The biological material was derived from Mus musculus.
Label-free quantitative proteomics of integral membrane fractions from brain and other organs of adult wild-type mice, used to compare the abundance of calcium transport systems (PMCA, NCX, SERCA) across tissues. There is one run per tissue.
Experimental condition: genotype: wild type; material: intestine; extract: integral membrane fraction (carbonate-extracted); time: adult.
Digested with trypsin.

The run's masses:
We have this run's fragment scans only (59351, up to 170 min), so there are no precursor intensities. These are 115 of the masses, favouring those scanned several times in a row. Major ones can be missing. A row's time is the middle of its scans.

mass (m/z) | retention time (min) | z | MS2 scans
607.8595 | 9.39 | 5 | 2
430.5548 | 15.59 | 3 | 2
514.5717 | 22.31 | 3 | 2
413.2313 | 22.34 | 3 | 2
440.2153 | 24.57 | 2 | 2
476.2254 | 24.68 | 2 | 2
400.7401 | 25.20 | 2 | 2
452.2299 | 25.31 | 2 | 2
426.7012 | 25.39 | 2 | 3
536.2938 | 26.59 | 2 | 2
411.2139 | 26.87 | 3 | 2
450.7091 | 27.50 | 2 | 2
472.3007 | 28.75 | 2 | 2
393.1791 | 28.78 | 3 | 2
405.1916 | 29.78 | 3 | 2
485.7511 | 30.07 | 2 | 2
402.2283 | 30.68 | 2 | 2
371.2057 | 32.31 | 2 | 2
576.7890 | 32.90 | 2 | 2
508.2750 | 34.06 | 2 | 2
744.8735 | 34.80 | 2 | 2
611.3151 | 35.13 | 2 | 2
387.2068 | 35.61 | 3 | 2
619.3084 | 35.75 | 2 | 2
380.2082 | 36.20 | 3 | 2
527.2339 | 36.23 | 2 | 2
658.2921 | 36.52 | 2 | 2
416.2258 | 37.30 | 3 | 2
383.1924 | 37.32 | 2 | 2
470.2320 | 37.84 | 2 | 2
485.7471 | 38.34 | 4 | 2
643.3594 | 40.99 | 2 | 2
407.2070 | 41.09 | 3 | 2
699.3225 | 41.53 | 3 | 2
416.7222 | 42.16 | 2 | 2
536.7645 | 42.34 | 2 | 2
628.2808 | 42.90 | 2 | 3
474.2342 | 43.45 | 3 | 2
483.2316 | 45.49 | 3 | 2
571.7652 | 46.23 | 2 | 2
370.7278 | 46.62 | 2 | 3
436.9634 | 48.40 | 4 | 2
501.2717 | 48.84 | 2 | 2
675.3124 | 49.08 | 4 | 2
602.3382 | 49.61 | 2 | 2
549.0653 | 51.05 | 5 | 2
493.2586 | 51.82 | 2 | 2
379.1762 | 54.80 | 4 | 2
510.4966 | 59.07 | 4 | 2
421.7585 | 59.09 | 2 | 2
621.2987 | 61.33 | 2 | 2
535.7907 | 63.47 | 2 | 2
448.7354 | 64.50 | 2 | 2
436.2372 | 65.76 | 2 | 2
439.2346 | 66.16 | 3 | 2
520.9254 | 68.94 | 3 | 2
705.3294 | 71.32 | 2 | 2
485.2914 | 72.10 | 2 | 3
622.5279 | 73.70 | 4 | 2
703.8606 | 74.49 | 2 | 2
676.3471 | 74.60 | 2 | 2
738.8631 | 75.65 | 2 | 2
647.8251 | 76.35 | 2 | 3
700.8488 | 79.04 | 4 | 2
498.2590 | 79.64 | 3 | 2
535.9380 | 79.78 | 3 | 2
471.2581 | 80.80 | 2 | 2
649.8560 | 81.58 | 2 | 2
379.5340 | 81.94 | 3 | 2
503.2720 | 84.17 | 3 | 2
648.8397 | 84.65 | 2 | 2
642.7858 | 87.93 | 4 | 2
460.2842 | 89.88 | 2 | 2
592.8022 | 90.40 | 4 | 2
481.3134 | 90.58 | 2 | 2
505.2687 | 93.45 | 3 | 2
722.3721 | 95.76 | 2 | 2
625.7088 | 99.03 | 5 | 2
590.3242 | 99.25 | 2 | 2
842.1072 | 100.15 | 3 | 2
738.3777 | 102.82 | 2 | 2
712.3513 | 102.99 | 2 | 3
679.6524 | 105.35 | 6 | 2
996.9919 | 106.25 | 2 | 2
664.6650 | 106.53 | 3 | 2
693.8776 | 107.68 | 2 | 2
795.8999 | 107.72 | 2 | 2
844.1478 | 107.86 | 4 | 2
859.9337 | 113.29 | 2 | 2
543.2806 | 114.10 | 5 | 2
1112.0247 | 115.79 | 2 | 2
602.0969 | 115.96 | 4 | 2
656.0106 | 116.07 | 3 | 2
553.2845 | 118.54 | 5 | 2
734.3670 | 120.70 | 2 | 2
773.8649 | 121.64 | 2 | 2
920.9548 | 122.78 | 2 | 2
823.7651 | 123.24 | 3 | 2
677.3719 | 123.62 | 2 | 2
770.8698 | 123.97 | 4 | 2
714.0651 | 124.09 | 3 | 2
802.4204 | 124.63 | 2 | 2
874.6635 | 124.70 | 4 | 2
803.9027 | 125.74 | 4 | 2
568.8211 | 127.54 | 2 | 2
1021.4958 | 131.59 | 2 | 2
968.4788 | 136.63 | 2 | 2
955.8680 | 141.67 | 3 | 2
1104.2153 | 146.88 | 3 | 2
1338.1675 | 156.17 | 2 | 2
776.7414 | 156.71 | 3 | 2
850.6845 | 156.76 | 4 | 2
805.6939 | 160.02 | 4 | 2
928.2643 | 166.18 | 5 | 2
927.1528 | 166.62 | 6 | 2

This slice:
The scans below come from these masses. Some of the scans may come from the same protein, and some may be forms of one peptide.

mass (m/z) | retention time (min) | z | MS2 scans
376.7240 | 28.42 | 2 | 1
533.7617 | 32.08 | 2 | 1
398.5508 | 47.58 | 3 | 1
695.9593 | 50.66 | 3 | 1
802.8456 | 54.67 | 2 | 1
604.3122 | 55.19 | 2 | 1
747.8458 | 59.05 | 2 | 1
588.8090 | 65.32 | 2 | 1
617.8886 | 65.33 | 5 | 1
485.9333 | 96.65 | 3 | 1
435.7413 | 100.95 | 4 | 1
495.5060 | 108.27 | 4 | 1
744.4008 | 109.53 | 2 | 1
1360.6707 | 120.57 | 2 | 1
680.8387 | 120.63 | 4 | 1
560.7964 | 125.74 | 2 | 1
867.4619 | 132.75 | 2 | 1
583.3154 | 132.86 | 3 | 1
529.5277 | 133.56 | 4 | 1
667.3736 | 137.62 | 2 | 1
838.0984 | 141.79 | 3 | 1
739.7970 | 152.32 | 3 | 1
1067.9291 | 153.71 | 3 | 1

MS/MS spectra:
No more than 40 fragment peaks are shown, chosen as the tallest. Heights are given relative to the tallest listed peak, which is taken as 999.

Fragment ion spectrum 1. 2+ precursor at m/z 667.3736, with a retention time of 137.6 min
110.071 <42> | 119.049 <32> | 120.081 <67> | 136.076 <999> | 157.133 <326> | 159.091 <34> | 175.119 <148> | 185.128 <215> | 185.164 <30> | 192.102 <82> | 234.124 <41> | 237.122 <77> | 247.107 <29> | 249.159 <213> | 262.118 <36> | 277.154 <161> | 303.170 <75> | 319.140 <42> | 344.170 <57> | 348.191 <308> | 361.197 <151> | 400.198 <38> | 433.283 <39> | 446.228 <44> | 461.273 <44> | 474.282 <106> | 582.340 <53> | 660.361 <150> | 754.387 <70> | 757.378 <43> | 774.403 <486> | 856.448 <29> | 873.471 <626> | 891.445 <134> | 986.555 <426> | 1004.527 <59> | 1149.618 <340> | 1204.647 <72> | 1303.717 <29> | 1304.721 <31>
Likeliest peptide: ALYLVNWIWR 0.99
Source protein: ER lumen protein-retaining receptor 2 (Kdelr2, Q9CQM2)
Matched peaks: imm. Y (136.076); a2 (157.133); imm. W (159.091); y1 (175.119); b2 (185.128); int(LY-28) (249.159); int(LY) (277.154); y2-17 (344.170); b3 (348.191); y2 (361.197); int(VNW) (400.198); a4 (433.283); b4 (461.273); y3 (474.282); y4 (660.361); y5-17 (757.378); y5 (774.403); y6-17 (856.448); y6 (873.471); y7 (986.555); y8 (1149.618)
Likely co-fragmented peptide: YTNFGIVSLIHGDFFIR, charge 3, m/z 667.02; its peaks: y4 (582.340); y6 (754.387); y7 (891.445); y8 (1004.527); y10 (1204.647); y11 (1303.717)

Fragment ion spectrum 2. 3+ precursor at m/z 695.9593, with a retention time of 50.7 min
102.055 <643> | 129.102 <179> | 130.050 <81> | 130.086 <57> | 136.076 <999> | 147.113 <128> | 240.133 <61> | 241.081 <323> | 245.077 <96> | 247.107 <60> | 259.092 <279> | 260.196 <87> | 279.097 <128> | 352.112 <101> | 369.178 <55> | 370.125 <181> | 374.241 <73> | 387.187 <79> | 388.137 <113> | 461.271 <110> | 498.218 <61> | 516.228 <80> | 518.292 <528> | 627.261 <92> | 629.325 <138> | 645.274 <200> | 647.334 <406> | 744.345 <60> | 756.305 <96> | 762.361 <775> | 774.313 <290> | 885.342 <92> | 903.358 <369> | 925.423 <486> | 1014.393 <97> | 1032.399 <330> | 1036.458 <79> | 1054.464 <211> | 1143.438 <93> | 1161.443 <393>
Likeliest peptide: KEEEEEEEEYDEGSNLK 0.98
Source protein: Malectin (Mlec, Q6ZQI3)
Matched peaks: imm. E (102.055); y1-18 (129.102); y1-17 (130.086); imm. Y (136.076); y1 (147.113); b2-18 (240.133); int(EE-18) (241.081); int(DE) (245.077); int(EE) (259.092); y2 (260.196); int(YD) (279.097); b3-18 (369.178); int(EEE-18) (370.125); y3 (374.241); b3 (387.187); int(EEE) (388.137); y4 (461.271); b4-18 (498.218); b4 (516.228); y5 (518.292); b5-18 (627.261); y6-18 (629.325); b5 (645.274); y6 (647.334); y7-18 (744.345); b6-18 (756.305); y7 (762.361); b6 (774.313); b7-18 (885.342); b7 (903.358); y8 (925.423); b8-18 (1014.393); b8 (1032.399); y9-18 (1036.458); y9 (1054.464); b9-18 (1143.438); b9 (1161.443)

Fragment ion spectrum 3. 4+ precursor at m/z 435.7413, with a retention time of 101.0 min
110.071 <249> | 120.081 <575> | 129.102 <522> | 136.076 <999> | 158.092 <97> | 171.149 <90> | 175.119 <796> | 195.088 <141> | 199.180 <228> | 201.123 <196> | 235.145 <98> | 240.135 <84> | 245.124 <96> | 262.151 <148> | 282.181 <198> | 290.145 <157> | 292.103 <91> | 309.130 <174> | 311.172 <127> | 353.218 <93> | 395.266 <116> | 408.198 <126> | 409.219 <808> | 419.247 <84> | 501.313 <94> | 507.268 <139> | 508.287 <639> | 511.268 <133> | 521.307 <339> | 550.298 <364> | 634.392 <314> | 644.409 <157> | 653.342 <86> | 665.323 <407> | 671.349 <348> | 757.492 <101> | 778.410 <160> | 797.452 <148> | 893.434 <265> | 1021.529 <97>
Likeliest peptide: LNGHVVVKDLDIFDR 0.99
Source protein: Malectin (Mlec, Q6ZQI3)
Matched peaks: imm. H (110.071); imm. F (120.081); y1-17 (158.092); y1 (175.119); y2 (290.145); int(NGH) (309.130); int(NGHV) (408.198); y8^2 (511.268); y4 (550.298); y5 (665.323); y6 (778.410); y7 (893.434); y8 (1021.529)

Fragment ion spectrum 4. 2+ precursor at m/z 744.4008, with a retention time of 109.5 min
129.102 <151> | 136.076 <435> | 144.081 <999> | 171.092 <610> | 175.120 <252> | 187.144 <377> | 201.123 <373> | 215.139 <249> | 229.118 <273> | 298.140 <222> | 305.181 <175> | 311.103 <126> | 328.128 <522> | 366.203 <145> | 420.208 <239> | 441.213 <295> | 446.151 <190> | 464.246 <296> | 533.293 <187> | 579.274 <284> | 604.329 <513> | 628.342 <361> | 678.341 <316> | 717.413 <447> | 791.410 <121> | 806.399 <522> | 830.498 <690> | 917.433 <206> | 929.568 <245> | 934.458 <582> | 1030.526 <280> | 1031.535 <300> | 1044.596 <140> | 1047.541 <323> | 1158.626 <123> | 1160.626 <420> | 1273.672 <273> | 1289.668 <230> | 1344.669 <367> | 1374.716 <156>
Likeliest peptide: ITDNDVLIAIDSAK 0.99
Source protein: Apolipoprotein B-100 (Apob, E9Q414)
Matched peaks: y1-18 (129.102); a2 (187.144); y2-17 (201.123); b2 (215.139); y3 (305.181); y4 (420.208); int(TDND) (446.151); y5 (533.293); y6 (604.329); y7 (717.413); y8 (830.498); y9 (929.568); y10 (1044.596); y11 (1158.626); y12 (1273.672); y13 (1374.716)

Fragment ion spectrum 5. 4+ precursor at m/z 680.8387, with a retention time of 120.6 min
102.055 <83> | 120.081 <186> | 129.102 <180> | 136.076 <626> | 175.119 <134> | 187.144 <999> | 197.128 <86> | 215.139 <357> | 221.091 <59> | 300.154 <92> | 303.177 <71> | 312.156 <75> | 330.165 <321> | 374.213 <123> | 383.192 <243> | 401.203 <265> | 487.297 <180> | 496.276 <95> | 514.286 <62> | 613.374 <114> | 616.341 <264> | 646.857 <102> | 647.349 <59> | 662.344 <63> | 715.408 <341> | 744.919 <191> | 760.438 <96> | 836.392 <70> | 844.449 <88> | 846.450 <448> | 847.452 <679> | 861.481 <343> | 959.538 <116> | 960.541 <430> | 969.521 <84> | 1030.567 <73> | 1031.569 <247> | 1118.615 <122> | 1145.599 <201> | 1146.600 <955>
Likeliest peptide: YNEETFGYEVPVKEEGDYVLVLK 0.60
Source protein: Malectin (Mlec, Q6ZQI3), if the peptide is right
Matched peaks: imm. E (102.055); imm. F (120.081); y1-18 (129.102); imm. Y (136.076); y11^2 (646.857); y13^2 (744.919); y10-18 (1146.600)
Likely co-fragmented peptide: TIDALMVELAQR, charge 2, m/z 680.37; its peaks: y1 (175.119); b2 (215.139); y2 (303.177); b3 (330.165); y3 (374.213); b4 (401.203); y4 (487.297); b5 (514.286); y5 (616.341); y6 (715.408); y7 (846.450); y8 (959.538); y9 (1030.567); y10 (1145.599)

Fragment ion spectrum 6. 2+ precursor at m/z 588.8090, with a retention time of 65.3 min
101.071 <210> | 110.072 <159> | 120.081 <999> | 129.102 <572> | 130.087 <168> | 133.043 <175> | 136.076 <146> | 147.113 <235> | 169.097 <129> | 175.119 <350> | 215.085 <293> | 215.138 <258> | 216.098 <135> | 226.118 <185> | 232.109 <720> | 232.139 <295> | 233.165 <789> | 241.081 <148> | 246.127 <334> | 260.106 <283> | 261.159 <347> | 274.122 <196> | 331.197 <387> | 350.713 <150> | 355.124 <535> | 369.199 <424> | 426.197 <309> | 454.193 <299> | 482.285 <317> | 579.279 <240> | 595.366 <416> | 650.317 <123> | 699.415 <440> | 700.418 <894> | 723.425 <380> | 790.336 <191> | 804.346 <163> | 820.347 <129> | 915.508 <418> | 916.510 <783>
Likeliest peptide: (pyro)-QENVQLLHGR 0.99
Source protein: Keratinocyte-associated protein 3 (Krtcap3, Q8K177) (or a close relative)
Matched peaks: imm. Q (101.071); imm. H (110.072); y1 (175.119); y2 (232.139); b2 (241.081); b3 (355.124); y3 (369.199); a4 (426.197); b4 (454.193); y4 (482.285); y5 (595.366); y6 (723.425)

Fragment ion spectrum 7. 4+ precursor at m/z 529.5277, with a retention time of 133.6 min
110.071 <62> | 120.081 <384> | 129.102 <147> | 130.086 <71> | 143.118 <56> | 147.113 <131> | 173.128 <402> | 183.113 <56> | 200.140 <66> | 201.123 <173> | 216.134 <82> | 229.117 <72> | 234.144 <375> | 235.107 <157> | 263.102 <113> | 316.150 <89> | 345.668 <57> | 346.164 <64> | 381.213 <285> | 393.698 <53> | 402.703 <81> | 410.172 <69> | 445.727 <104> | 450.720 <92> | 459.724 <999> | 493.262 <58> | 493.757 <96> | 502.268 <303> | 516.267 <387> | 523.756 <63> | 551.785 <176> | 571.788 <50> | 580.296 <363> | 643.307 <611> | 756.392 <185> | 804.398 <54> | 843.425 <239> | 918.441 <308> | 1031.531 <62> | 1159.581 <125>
Likeliest peptide: LDHTHSLNIAGLSLDFFSK 0.99
Source protein: Apolipoprotein B-100 (Apob, E9Q414)
Matched peaks: imm. H (110.071); imm. F (120.081); y1-18 (129.102); y1-17 (130.086); y1 (147.113); a2 (201.123); y2-18 (216.134); b2 (229.117); y2 (234.144); int(FS) (235.107); int(DF) (263.102); int(SLD) (316.150); b6^2 (346.164); y3 (381.213); b7-18^2 (393.698); b7^2 (402.703); int(DFF) (410.172); b8-18^2 (450.720); b8^2 (459.724); b9^2 (516.267); b10^2 (551.785); b11^2 (580.296); y5 (643.307); y6 (756.392); b7 (804.398); y7 (843.425); b8 (918.441); b9 (1031.531); b11 (1159.581)

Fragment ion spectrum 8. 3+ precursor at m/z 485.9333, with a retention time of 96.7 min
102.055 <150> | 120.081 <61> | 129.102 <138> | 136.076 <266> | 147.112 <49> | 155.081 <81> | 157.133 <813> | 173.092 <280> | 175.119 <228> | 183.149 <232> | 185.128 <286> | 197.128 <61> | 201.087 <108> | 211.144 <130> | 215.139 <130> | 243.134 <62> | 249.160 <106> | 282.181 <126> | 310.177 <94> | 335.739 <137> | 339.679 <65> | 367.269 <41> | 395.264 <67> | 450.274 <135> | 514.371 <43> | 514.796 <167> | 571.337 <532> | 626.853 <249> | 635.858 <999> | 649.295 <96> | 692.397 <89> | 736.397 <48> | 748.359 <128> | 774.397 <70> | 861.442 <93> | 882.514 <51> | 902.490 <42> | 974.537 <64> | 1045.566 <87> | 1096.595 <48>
Likeliest peptide: AEPLALIVSHDYK 0.99
Source protein: Apolipoprotein B-100 (Apob, E9Q414)
Matched peaks: imm. E (102.055); y1-18 (129.102); imm. Y (136.076); y1 (147.112); a2 (173.092); b2 (201.087); y2 (310.177); y5 (649.295); y6 (748.359); y7 (861.442); y8 (974.537); y9 (1045.566)

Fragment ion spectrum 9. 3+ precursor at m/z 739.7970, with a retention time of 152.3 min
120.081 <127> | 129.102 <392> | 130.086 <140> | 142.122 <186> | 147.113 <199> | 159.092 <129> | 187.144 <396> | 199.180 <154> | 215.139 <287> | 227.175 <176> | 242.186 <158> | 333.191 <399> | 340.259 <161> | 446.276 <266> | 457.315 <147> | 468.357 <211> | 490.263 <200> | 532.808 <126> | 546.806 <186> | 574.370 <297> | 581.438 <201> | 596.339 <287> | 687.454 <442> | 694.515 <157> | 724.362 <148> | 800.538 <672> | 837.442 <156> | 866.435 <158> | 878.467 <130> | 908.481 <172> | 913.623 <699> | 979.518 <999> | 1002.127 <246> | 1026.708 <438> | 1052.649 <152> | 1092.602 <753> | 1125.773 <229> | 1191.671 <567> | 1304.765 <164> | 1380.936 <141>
Likeliest peptide: LTGDLSHLAAIVILLLKIWK 0.99
Source protein: ER lumen protein-retaining receptor 2 (Kdelr2, Q9CQM2)
Matched peaks: y1-18 (129.102); y1-17 (130.086); y1 (147.113); imm. W (159.092); a2 (187.144); int(IL-28) (199.180); b2 (215.139); int(IL) (227.175); int(LK) (242.186); y2 (333.191); int(ILL) (340.259); y3 (446.276); y7^2 (457.315); int(LLLK) (468.357); b10^2 (490.263); b11^2 (546.806); y4 (574.370); b12^2 (596.339); y5 (687.454); b7 (724.362); y6 (800.538); b8 (837.442); b9 (908.481); y7 (913.623); b10 (979.518); y18^2 (1002.127); y8 (1026.708); y19^2 (1052.649); b11 (1092.602); y9 (1125.773); b12 (1191.671); b13 (1304.765); y12 (1380.936)

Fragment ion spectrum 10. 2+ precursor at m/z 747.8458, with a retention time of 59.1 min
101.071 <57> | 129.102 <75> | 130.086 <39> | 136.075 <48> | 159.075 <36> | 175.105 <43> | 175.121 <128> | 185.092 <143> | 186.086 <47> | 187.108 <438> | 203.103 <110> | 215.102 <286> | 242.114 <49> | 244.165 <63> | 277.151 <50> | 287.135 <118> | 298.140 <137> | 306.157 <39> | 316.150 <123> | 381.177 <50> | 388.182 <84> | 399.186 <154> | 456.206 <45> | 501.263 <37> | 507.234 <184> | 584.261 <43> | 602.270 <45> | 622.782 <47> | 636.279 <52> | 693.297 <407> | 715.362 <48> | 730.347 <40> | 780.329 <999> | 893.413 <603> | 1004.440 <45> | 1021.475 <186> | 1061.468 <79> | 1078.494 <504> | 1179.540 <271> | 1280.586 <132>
Likeliest peptide: DVTTGQLSGESNMR 0.99
Source protein: Apolipoprotein B-100 (Apob, E9Q414)
Matched peaks: imm. Q (101.071); int(TG) (159.075); y1 (175.121); int(TT-18) (185.092); int(GQ) (186.086); a2 (187.108); int(TT) (203.103); b2 (215.102); int(TGQ) (287.135); b3-18 (298.140); y2 (306.157); b3 (316.150); int(TTGQ) (388.182); b4-18 (399.186); b5-18 (456.206); y4 (507.234); b6-18 (584.261); y5 (636.279); y6 (693.297); b7 (715.362); y7 (780.329); y8 (893.413); y9-17 (1004.440); y9 (1021.475); y10-17 (1061.468); y10 (1078.494); y11 (1179.540); y12 (1280.586)

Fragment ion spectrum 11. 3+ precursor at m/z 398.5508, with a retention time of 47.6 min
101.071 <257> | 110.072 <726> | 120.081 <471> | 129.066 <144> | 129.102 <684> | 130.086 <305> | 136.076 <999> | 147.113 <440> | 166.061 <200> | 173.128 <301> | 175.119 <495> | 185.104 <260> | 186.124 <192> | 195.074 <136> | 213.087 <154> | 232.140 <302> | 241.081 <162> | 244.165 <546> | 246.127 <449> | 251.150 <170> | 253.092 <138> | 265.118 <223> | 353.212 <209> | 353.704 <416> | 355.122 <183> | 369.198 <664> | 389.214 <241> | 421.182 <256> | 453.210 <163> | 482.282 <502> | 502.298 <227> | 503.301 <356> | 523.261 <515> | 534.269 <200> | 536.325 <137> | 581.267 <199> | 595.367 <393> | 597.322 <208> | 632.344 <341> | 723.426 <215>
Compared with scan 6, the neutral mass is about 17.03 Da heavier. The peaks in common include scan 6's y1, y2, y3, y4, y5 and y6.
Likeliest peptide: QENVQLLHGR 0.99
Source protein: Keratinocyte-associated protein 3 (Krtcap3, Q8K177) (or a close relative)
Matched peaks: a1 (101.071); imm. H (110.072); y1 (175.119); y3^2 (185.104); y2 (232.140); b2-17 (241.081); y6-17^2 (353.704); b3-17 (355.122); y3 (369.198); b4-18 (453.210); y4 (482.282); b5-18 (581.267); y5 (595.367); precursor^2 (597.322); y6 (723.426)

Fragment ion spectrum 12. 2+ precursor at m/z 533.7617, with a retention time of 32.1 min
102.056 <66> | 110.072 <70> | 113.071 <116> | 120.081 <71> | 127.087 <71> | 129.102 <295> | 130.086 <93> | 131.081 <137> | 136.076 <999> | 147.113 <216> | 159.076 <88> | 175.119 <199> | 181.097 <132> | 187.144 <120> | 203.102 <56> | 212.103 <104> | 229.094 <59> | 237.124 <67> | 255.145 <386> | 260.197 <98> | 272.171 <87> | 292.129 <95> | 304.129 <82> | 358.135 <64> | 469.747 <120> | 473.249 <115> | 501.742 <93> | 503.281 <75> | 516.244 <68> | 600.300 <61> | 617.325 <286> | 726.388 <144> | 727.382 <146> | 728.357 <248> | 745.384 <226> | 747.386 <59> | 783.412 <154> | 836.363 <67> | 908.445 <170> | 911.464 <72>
Likeliest peptide: GTYQNNELK 0.99
Source protein: Apolipoprotein B-100 (Apob, E9Q414)
Matched peaks: imm. E (102.056); y1-18 (129.102); y1-17 (130.086); a2 (131.081); imm. Y (136.076); y1 (147.113); b2 (159.076); int(NN) (229.094); y2 (260.197); int(YQ) (292.129); b3-18 (304.129); int(NNE) (358.135); y4 (503.281); y5-17 (600.300); y5 (617.325); y6-17 (728.357); y6 (745.384); y7 (908.445)
Likely co-fragmented peptide: GPGAGPGVGGPSR, charge 2, m/z 533.28; its peaks: y1 (175.119); b3 (212.103); y5 (473.249); y8 (726.388); y9 (783.412); y11 (911.464)

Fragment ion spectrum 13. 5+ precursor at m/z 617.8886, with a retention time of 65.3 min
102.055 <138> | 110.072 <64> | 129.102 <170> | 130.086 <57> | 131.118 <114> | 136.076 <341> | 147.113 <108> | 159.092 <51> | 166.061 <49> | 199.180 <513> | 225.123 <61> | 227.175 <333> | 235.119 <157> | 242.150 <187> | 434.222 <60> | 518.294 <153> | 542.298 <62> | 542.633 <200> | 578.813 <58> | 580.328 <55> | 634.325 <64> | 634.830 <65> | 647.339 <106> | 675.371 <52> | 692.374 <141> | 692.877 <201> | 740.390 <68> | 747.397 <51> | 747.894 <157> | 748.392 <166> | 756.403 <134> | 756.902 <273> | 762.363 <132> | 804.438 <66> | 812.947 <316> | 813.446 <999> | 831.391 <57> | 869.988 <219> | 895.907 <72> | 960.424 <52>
Compared with scan 2, the neutral mass is about 999.55 Da heavier. The peaks in common include scan 2's y1, y5, y6 and y7.
Likeliest peptide: LQPHPGLEKKEEEEEEEEYDEGSNLK 0.60
Source protein: Malectin (Mlec, Q6ZQI3), if the peptide is right
Matched peaks: imm. E (102.055); imm. H (110.072); y1-18 (129.102); y1-17 (130.086); imm. Y (136.076); y1 (147.113); b2-17 (225.123); b2 (242.150); y5 (518.294); y6 (647.339); y7 (762.363)

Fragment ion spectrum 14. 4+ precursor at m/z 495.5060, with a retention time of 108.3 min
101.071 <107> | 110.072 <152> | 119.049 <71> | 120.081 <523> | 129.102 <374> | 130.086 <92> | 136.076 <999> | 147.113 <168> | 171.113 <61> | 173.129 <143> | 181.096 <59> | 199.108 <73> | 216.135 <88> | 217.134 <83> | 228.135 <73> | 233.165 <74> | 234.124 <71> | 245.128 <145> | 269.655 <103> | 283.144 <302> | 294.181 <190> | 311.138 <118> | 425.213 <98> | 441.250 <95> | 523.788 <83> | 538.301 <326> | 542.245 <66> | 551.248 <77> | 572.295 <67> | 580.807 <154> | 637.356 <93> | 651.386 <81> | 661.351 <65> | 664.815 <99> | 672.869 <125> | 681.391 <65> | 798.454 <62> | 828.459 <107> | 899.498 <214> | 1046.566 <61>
Likeliest peptide: YDKNQDVHTINLPFFK 0.90
Source protein: Apolipoprotein B-100 (Apob, E9Q414)
Matched peaks: imm. Q (101.071); imm. H (110.072); imm. F (120.081); y1-18 (129.102); y1-17 (130.086); imm. Y (136.076); y1 (147.113); int(PF-28) (217.134); int(IN) (228.135); int(PF) (245.128); y4^2 (269.655); y2 (294.181); y3 (441.250); y4 (538.301); b9-18^2 (542.245); b9^2 (551.248); y5 (651.386); b11^2 (664.815)
Likely co-fragmented peptide: YFPTQALNFAFKDKYK, charge 4, m/z 496.01; its peaks: b2 (311.138); y5 (681.391); y6 (828.459); y7 (899.498); y8 (1046.566)

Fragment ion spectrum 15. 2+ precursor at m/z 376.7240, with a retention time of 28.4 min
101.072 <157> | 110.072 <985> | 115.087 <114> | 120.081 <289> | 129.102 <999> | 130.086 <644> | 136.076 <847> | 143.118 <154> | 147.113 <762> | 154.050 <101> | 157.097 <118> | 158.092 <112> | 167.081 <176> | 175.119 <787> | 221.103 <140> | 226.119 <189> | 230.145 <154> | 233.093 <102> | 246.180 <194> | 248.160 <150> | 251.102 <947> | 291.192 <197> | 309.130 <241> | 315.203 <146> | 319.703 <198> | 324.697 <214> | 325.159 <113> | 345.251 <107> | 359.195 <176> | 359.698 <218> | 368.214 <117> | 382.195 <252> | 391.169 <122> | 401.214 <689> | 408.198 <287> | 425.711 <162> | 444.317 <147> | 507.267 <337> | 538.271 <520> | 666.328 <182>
Likeliest peptide: NGHVVVK 0.99
Source protein: Malectin (Mlec, Q6ZQI3)
Matched peaks: imm. H (110.072); y1-18 (129.102); y1-17 (130.086); y1 (147.113); y2 (246.180); y5^2 (291.192); b3 (309.130); y6^2 (319.703); y3 (345.251); precursor-17^2 (368.214); b4-17 (391.169); b4 (408.198); y4 (444.317); b5 (507.267)

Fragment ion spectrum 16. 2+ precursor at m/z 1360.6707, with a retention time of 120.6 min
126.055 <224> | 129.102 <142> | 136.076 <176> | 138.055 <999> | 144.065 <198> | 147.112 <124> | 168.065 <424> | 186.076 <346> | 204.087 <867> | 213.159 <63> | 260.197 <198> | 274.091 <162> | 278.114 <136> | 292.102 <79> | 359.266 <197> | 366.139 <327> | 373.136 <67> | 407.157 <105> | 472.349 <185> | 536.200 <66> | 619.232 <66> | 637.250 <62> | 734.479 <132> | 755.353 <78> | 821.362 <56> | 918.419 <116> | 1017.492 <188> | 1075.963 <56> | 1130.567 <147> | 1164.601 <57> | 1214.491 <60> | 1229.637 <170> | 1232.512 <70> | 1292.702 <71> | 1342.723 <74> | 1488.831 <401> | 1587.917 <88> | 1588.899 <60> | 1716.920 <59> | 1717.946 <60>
Likeliest peptide: YNEETFGYEVPVKEEGDYVLVLK 0.99
Source protein: Malectin (Mlec, Q6ZQI3)
Matched peaks: y1-18 (129.102); imm. Y (136.076); y1 (147.112); y2 (260.197); b2 (278.114); y3 (359.266); int(NEE) (373.136); b3 (407.157); y4 (472.349); b4 (536.200); b5-18 (619.232); b5 (637.250); y6 (734.479); y10 (1164.601); b10-18 (1214.491); b10 (1232.512); y11 (1292.702); y13 (1488.831); y14 (1587.917); y15 (1716.920)

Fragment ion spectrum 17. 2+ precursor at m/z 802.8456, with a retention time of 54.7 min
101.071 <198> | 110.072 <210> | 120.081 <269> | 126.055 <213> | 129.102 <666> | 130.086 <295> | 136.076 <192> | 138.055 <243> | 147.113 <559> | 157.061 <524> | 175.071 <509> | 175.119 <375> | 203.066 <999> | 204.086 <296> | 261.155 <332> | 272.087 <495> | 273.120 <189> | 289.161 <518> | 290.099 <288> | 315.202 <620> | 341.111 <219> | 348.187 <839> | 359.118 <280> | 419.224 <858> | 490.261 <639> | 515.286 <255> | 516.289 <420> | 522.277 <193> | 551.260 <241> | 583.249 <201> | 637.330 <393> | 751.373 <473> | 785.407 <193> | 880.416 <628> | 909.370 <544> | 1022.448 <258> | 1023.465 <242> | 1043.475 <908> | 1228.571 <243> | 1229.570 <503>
Likeliest peptide: SDSSGQYENFAASNK 0.99
Source protein: Apolipoprotein B-100 (Apob, E9Q414)
Matched peaks: imm. Q (101.071); imm. F (120.081); y1-18 (129.102); y1-17 (130.086); imm. Y (136.076); y1 (147.113); a2 (175.071); b2 (203.066); y2 (261.155); b3-18 (272.087); int(SGQ) (273.120); b3 (290.099); y3 (348.187); b4-18 (359.118); y4 (419.224); y5 (490.261); y6 (637.330); y7 (751.373); y8 (880.416); y9 (1043.475)

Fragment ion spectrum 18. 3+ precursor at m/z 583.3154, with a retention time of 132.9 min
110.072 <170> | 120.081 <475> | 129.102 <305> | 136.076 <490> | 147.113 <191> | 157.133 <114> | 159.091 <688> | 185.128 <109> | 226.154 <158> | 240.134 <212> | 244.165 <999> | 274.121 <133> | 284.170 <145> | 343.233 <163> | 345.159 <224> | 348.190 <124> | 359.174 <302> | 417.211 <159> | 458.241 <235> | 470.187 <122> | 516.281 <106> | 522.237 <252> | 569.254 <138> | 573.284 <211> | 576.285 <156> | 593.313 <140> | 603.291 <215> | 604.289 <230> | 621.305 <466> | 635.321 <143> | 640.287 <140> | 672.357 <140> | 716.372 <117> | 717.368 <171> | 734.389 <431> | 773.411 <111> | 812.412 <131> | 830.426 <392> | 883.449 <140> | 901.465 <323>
Likeliest peptide: VC(pam)ALYILAGTVDDVPK 0.75
Source protein: Malectin (Mlec, Q6ZQI3), if the peptide is right
Matched peaks: y1-18 (129.102); imm. Y (136.076); y1 (147.113); int(AL-28) (157.133); int(AL) (185.128); y2-18 (226.154); y2 (244.165); b2 (274.121); y3 (343.233); b3 (345.159); int(ALY) (348.190); int(C(pam)AL) (359.174); b4 (458.241); int(C(pam)ALY) (522.237); y5 (573.284); a5 (593.313); b5-18 (603.291); b5 (621.305); y6 (672.357); b6-18 (716.372); b6 (734.389); y7 (773.411); y8-18 (812.412); y8 (830.426); y9-18 (883.449); y9 (901.465)

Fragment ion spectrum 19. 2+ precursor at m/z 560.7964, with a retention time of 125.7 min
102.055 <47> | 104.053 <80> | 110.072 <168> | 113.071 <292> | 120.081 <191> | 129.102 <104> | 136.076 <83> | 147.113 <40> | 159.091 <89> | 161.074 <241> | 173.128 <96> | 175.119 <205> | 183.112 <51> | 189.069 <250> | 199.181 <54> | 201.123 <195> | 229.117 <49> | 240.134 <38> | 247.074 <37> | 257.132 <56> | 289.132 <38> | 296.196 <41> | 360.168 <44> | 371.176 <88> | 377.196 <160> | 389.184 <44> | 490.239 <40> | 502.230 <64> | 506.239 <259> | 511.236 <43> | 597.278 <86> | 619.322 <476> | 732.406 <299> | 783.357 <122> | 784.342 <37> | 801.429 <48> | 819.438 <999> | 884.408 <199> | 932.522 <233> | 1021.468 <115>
Likeliest peptide: GMISLLEAMR 0.99
Source protein: Apolipoprotein B-100 (Apob, E9Q414)
Matched peaks: imm. E (102.055); imm. M (104.053); a2 (161.074); int(IS-28) (173.128); y1 (175.119); int(IS-18) (183.112); b2 (189.069); int(IS) (201.123); y2-17 (289.132); y3-17 (360.168); b4-18 (371.176); y3 (377.196); b4 (389.184); y4 (506.239); y5 (619.322); y6 (732.406); y7-18 (801.429); y7 (819.438); y8 (932.522)
Likely co-fragmented peptide: IDMNWHTWGMFSR, charge 3, m/z 560.92; its peaks: b2 (229.117); y5 (597.278); y6 (783.357); y7 (884.408); y8 (1021.468)

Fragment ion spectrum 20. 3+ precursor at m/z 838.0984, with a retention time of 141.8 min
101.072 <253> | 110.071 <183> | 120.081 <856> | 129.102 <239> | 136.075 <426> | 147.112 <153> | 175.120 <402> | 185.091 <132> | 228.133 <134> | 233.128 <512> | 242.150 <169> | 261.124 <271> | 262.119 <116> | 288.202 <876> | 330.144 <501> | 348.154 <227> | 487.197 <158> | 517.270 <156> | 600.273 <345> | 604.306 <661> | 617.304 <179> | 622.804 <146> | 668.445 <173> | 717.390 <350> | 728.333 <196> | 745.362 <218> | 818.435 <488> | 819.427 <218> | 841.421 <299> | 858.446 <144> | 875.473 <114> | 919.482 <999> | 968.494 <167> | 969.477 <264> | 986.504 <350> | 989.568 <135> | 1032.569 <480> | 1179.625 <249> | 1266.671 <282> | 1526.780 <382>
Likeliest peptide: QNFNLQLQPYSFITTLSNDLR 0.99
Source protein: Apolipoprotein B-100 (Apob, E9Q414)
Matched peaks: a1 (101.072); imm. F (120.081); imm. Y (136.075); y1 (175.120); int(NL) (228.133); int(PY-28) (233.128); int(LQ) (242.150); int(PY) (261.124); int(NF) (262.119); y2 (288.202); int(PYS-18) (330.144); int(PYS) (348.154); b4-17 (487.197); y4 (517.270); b5-17 (600.273); y5 (604.306); b5 (617.304); y6 (717.390); b6-17 (728.333); b6 (745.362); y7 (818.435); b7-17 (841.421); b7 (858.446); y8 (919.482); b8-18 (968.494); b8-17 (969.477); b8 (986.504); y9 (1032.569); y10 (1179.625); y11 (1266.671); y13 (1526.780)

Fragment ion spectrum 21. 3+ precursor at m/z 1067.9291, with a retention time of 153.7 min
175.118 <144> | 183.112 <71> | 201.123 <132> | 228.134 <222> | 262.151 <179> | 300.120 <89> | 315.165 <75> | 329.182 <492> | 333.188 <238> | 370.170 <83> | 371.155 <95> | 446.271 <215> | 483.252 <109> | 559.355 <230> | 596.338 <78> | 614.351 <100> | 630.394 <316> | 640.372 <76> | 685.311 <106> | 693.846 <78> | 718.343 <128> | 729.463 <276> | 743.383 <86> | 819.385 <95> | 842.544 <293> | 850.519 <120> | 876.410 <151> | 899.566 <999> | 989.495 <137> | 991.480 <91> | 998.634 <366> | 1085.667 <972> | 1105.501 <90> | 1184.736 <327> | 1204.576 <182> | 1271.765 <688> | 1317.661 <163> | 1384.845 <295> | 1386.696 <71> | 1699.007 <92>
Likeliest peptide: GAVTPEYTTANVISVGSGLLSVSVGLVALLASR 0.99
Source protein: Keratinocyte-associated protein 3 (Krtcap3, Q8K177) (or a close relative)
Matched peaks: y1 (175.118); int(VT-18) (183.112); int(VT) (201.123); b3 (228.134); y2 (262.151); int(GSGL) (315.165); b4 (329.182); y3 (333.188); y4 (446.271); y5 (559.355); y6 (630.394); b7 (718.343); y7 (729.463); b8 (819.385); y8 (842.544); y9 (899.566); b10 (991.480); y10 (998.634); y11 (1085.667); y12 (1184.736); b12 (1204.576); y13 (1271.765); b13 (1317.661); y14 (1384.845); b14-18 (1386.696); y18 (1699.007)

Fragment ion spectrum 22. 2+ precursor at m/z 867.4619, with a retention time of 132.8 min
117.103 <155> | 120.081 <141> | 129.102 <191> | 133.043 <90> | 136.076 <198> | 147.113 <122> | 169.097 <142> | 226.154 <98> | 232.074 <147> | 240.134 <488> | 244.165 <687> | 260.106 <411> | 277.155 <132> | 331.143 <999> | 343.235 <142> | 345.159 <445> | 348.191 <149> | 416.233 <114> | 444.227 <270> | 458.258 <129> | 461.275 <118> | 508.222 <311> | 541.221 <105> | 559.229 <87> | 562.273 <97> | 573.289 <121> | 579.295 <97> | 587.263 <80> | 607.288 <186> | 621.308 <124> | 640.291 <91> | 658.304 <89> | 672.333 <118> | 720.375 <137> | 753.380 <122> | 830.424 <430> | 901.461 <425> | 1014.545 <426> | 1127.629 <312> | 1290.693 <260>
Likeliest peptide: VC(cam)ALYILAGTVDDVPK 0.99
Source protein: Malectin (Mlec, Q6ZQI3)
Matched peaks: y1-18 (129.102); imm. C(cam) (133.043); imm. Y (136.076); y1 (147.113); y2-18 (226.154); int(C(cam)A) (232.074); y2 (244.165); b2 (260.106); int(LY) (277.155); b3 (331.143); y3 (343.235); int(C(cam)AL) (345.159); int(ALY) (348.191); a4 (416.233); b4 (444.227); y4 (458.258); int(ALYI) (461.275); int(C(cam)ALY) (508.222); y5 (573.289); a5 (579.295); b5 (607.288); b6 (720.375); y8 (830.424); y9 (901.461); y10 (1014.545); y11 (1127.629); y12 (1290.693)

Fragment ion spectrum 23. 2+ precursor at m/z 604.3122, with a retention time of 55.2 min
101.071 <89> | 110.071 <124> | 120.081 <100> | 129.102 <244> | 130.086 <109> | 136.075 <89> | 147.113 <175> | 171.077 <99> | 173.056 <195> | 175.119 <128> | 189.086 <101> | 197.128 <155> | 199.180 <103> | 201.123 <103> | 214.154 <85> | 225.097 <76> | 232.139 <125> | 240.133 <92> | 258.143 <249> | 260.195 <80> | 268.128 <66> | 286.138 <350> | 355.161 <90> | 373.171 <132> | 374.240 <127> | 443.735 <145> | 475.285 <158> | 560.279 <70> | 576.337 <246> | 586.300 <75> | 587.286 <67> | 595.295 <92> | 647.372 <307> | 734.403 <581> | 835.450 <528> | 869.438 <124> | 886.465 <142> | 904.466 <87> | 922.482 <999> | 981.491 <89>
Likeliest peptide: DGLSTSATTNLK 0.99
Source protein: Apolipoprotein B-100 (Apob, E9Q414)
Matched peaks: y1-18 (129.102); y1-17 (130.086); y1 (147.113); int(ST-18) (171.077); b2 (173.056); int(ST) (189.086); int(LS) (201.123); a3 (258.143); y2 (260.195); b3-18 (268.128); b3 (286.138); b4-18 (355.161); b4 (373.171); y3 (374.240); y4 (475.285); y5 (576.337); y6 (647.372); y7 (734.403); y8 (835.450); y9-18 (904.466); y9 (922.482)

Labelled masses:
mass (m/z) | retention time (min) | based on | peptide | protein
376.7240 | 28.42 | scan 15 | NGHVVVK | Mlec
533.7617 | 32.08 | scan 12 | GTYQNNELK | Apob
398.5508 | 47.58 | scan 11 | QENVQLLHGR | Krtcap3 (or a close relative)
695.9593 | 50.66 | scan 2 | KEEEEEEEEYDEGSNLK | Mlec
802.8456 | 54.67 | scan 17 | SDSSGQYENFAASNK | Apob
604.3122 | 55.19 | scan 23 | DGLSTSATTNLK | Apob
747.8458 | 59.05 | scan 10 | DVTTGQLSGESNMR | Apob
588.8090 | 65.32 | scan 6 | (pyro)-QENVQLLHGR | Krtcap3 (or a close relative)
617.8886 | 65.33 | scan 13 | LQPHPGLEKKEEEEEEEEYDEGSNLK (uncertain) | Mlec, if the peptide is right
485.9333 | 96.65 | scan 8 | AEPLALIVSHDYK | Apob
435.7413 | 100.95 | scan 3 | LNGHVVVKDLDIFDR | Mlec
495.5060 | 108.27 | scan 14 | YDKNQDVHTINLPFFK | Apob
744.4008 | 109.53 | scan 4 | ITDNDVLIAIDSAK | Apob
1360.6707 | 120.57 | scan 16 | YNEETFGYEVPVKEEGDYVLVLK | Mlec
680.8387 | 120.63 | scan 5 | YNEETFGYEVPVKEEGDYVLVLK (uncertain) | Mlec, if the peptide is right
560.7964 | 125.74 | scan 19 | GMISLLEAMR | Apob
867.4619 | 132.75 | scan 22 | VC(cam)ALYILAGTVDDVPK | Mlec
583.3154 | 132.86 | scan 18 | VC(pam)ALYILAGTVDDVPK (uncertain) | Mlec, if the peptide is right
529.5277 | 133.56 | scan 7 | LDHTHSLNIAGLSLDFFSK | Apob
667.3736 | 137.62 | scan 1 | ALYLVNWIWR | Kdelr2
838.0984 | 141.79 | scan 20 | QNFNLQLQPYSFITTLSNDLR | Apob
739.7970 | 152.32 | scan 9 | LTGDLSHLAAIVILLLKIWK | Kdelr2
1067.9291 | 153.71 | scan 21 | GAVTPEYTTANVISVGSGLLSVSVGLVALLASR | Krtcap3 (or a close relative)

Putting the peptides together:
- Scans 1 and 9: 2 peptides of ER lumen protein-retaining receptor 2 (Kdelr2, Q9CQM2). These scans cover residues 6-25 and 160-169 of its 212 residues.
- Scans 2, 3, 15, 16 and 22: 5 peptides of Malectin (Mlec, Q6ZQI3). These scans cover residues 103-125, 143-157, 204-219 and 229-245 of its 291 residues. Scans 5, 13 and 18 may belong here too.
- Scans 4, 7, 8, 10, 12, 14, 17, 19, 20 and 23: 10 peptides of Apolipoprotein B-100 (Apob, E9Q414). These scans cover residues 1508-1521, 1572-1586, 1650-1661, 1751-1769, 1782-1802, 1829-1837, 1936-1948, 2059-2074, 2086-2095 and 2150-2163 of its 4505 residues.
- Scans 6, 11 and 21: 2 peptides of Keratinocyte-associated protein 3 (Krtcap3, Q8K177). These scans cover residues 52-84 and 220-229 of its 240 residues.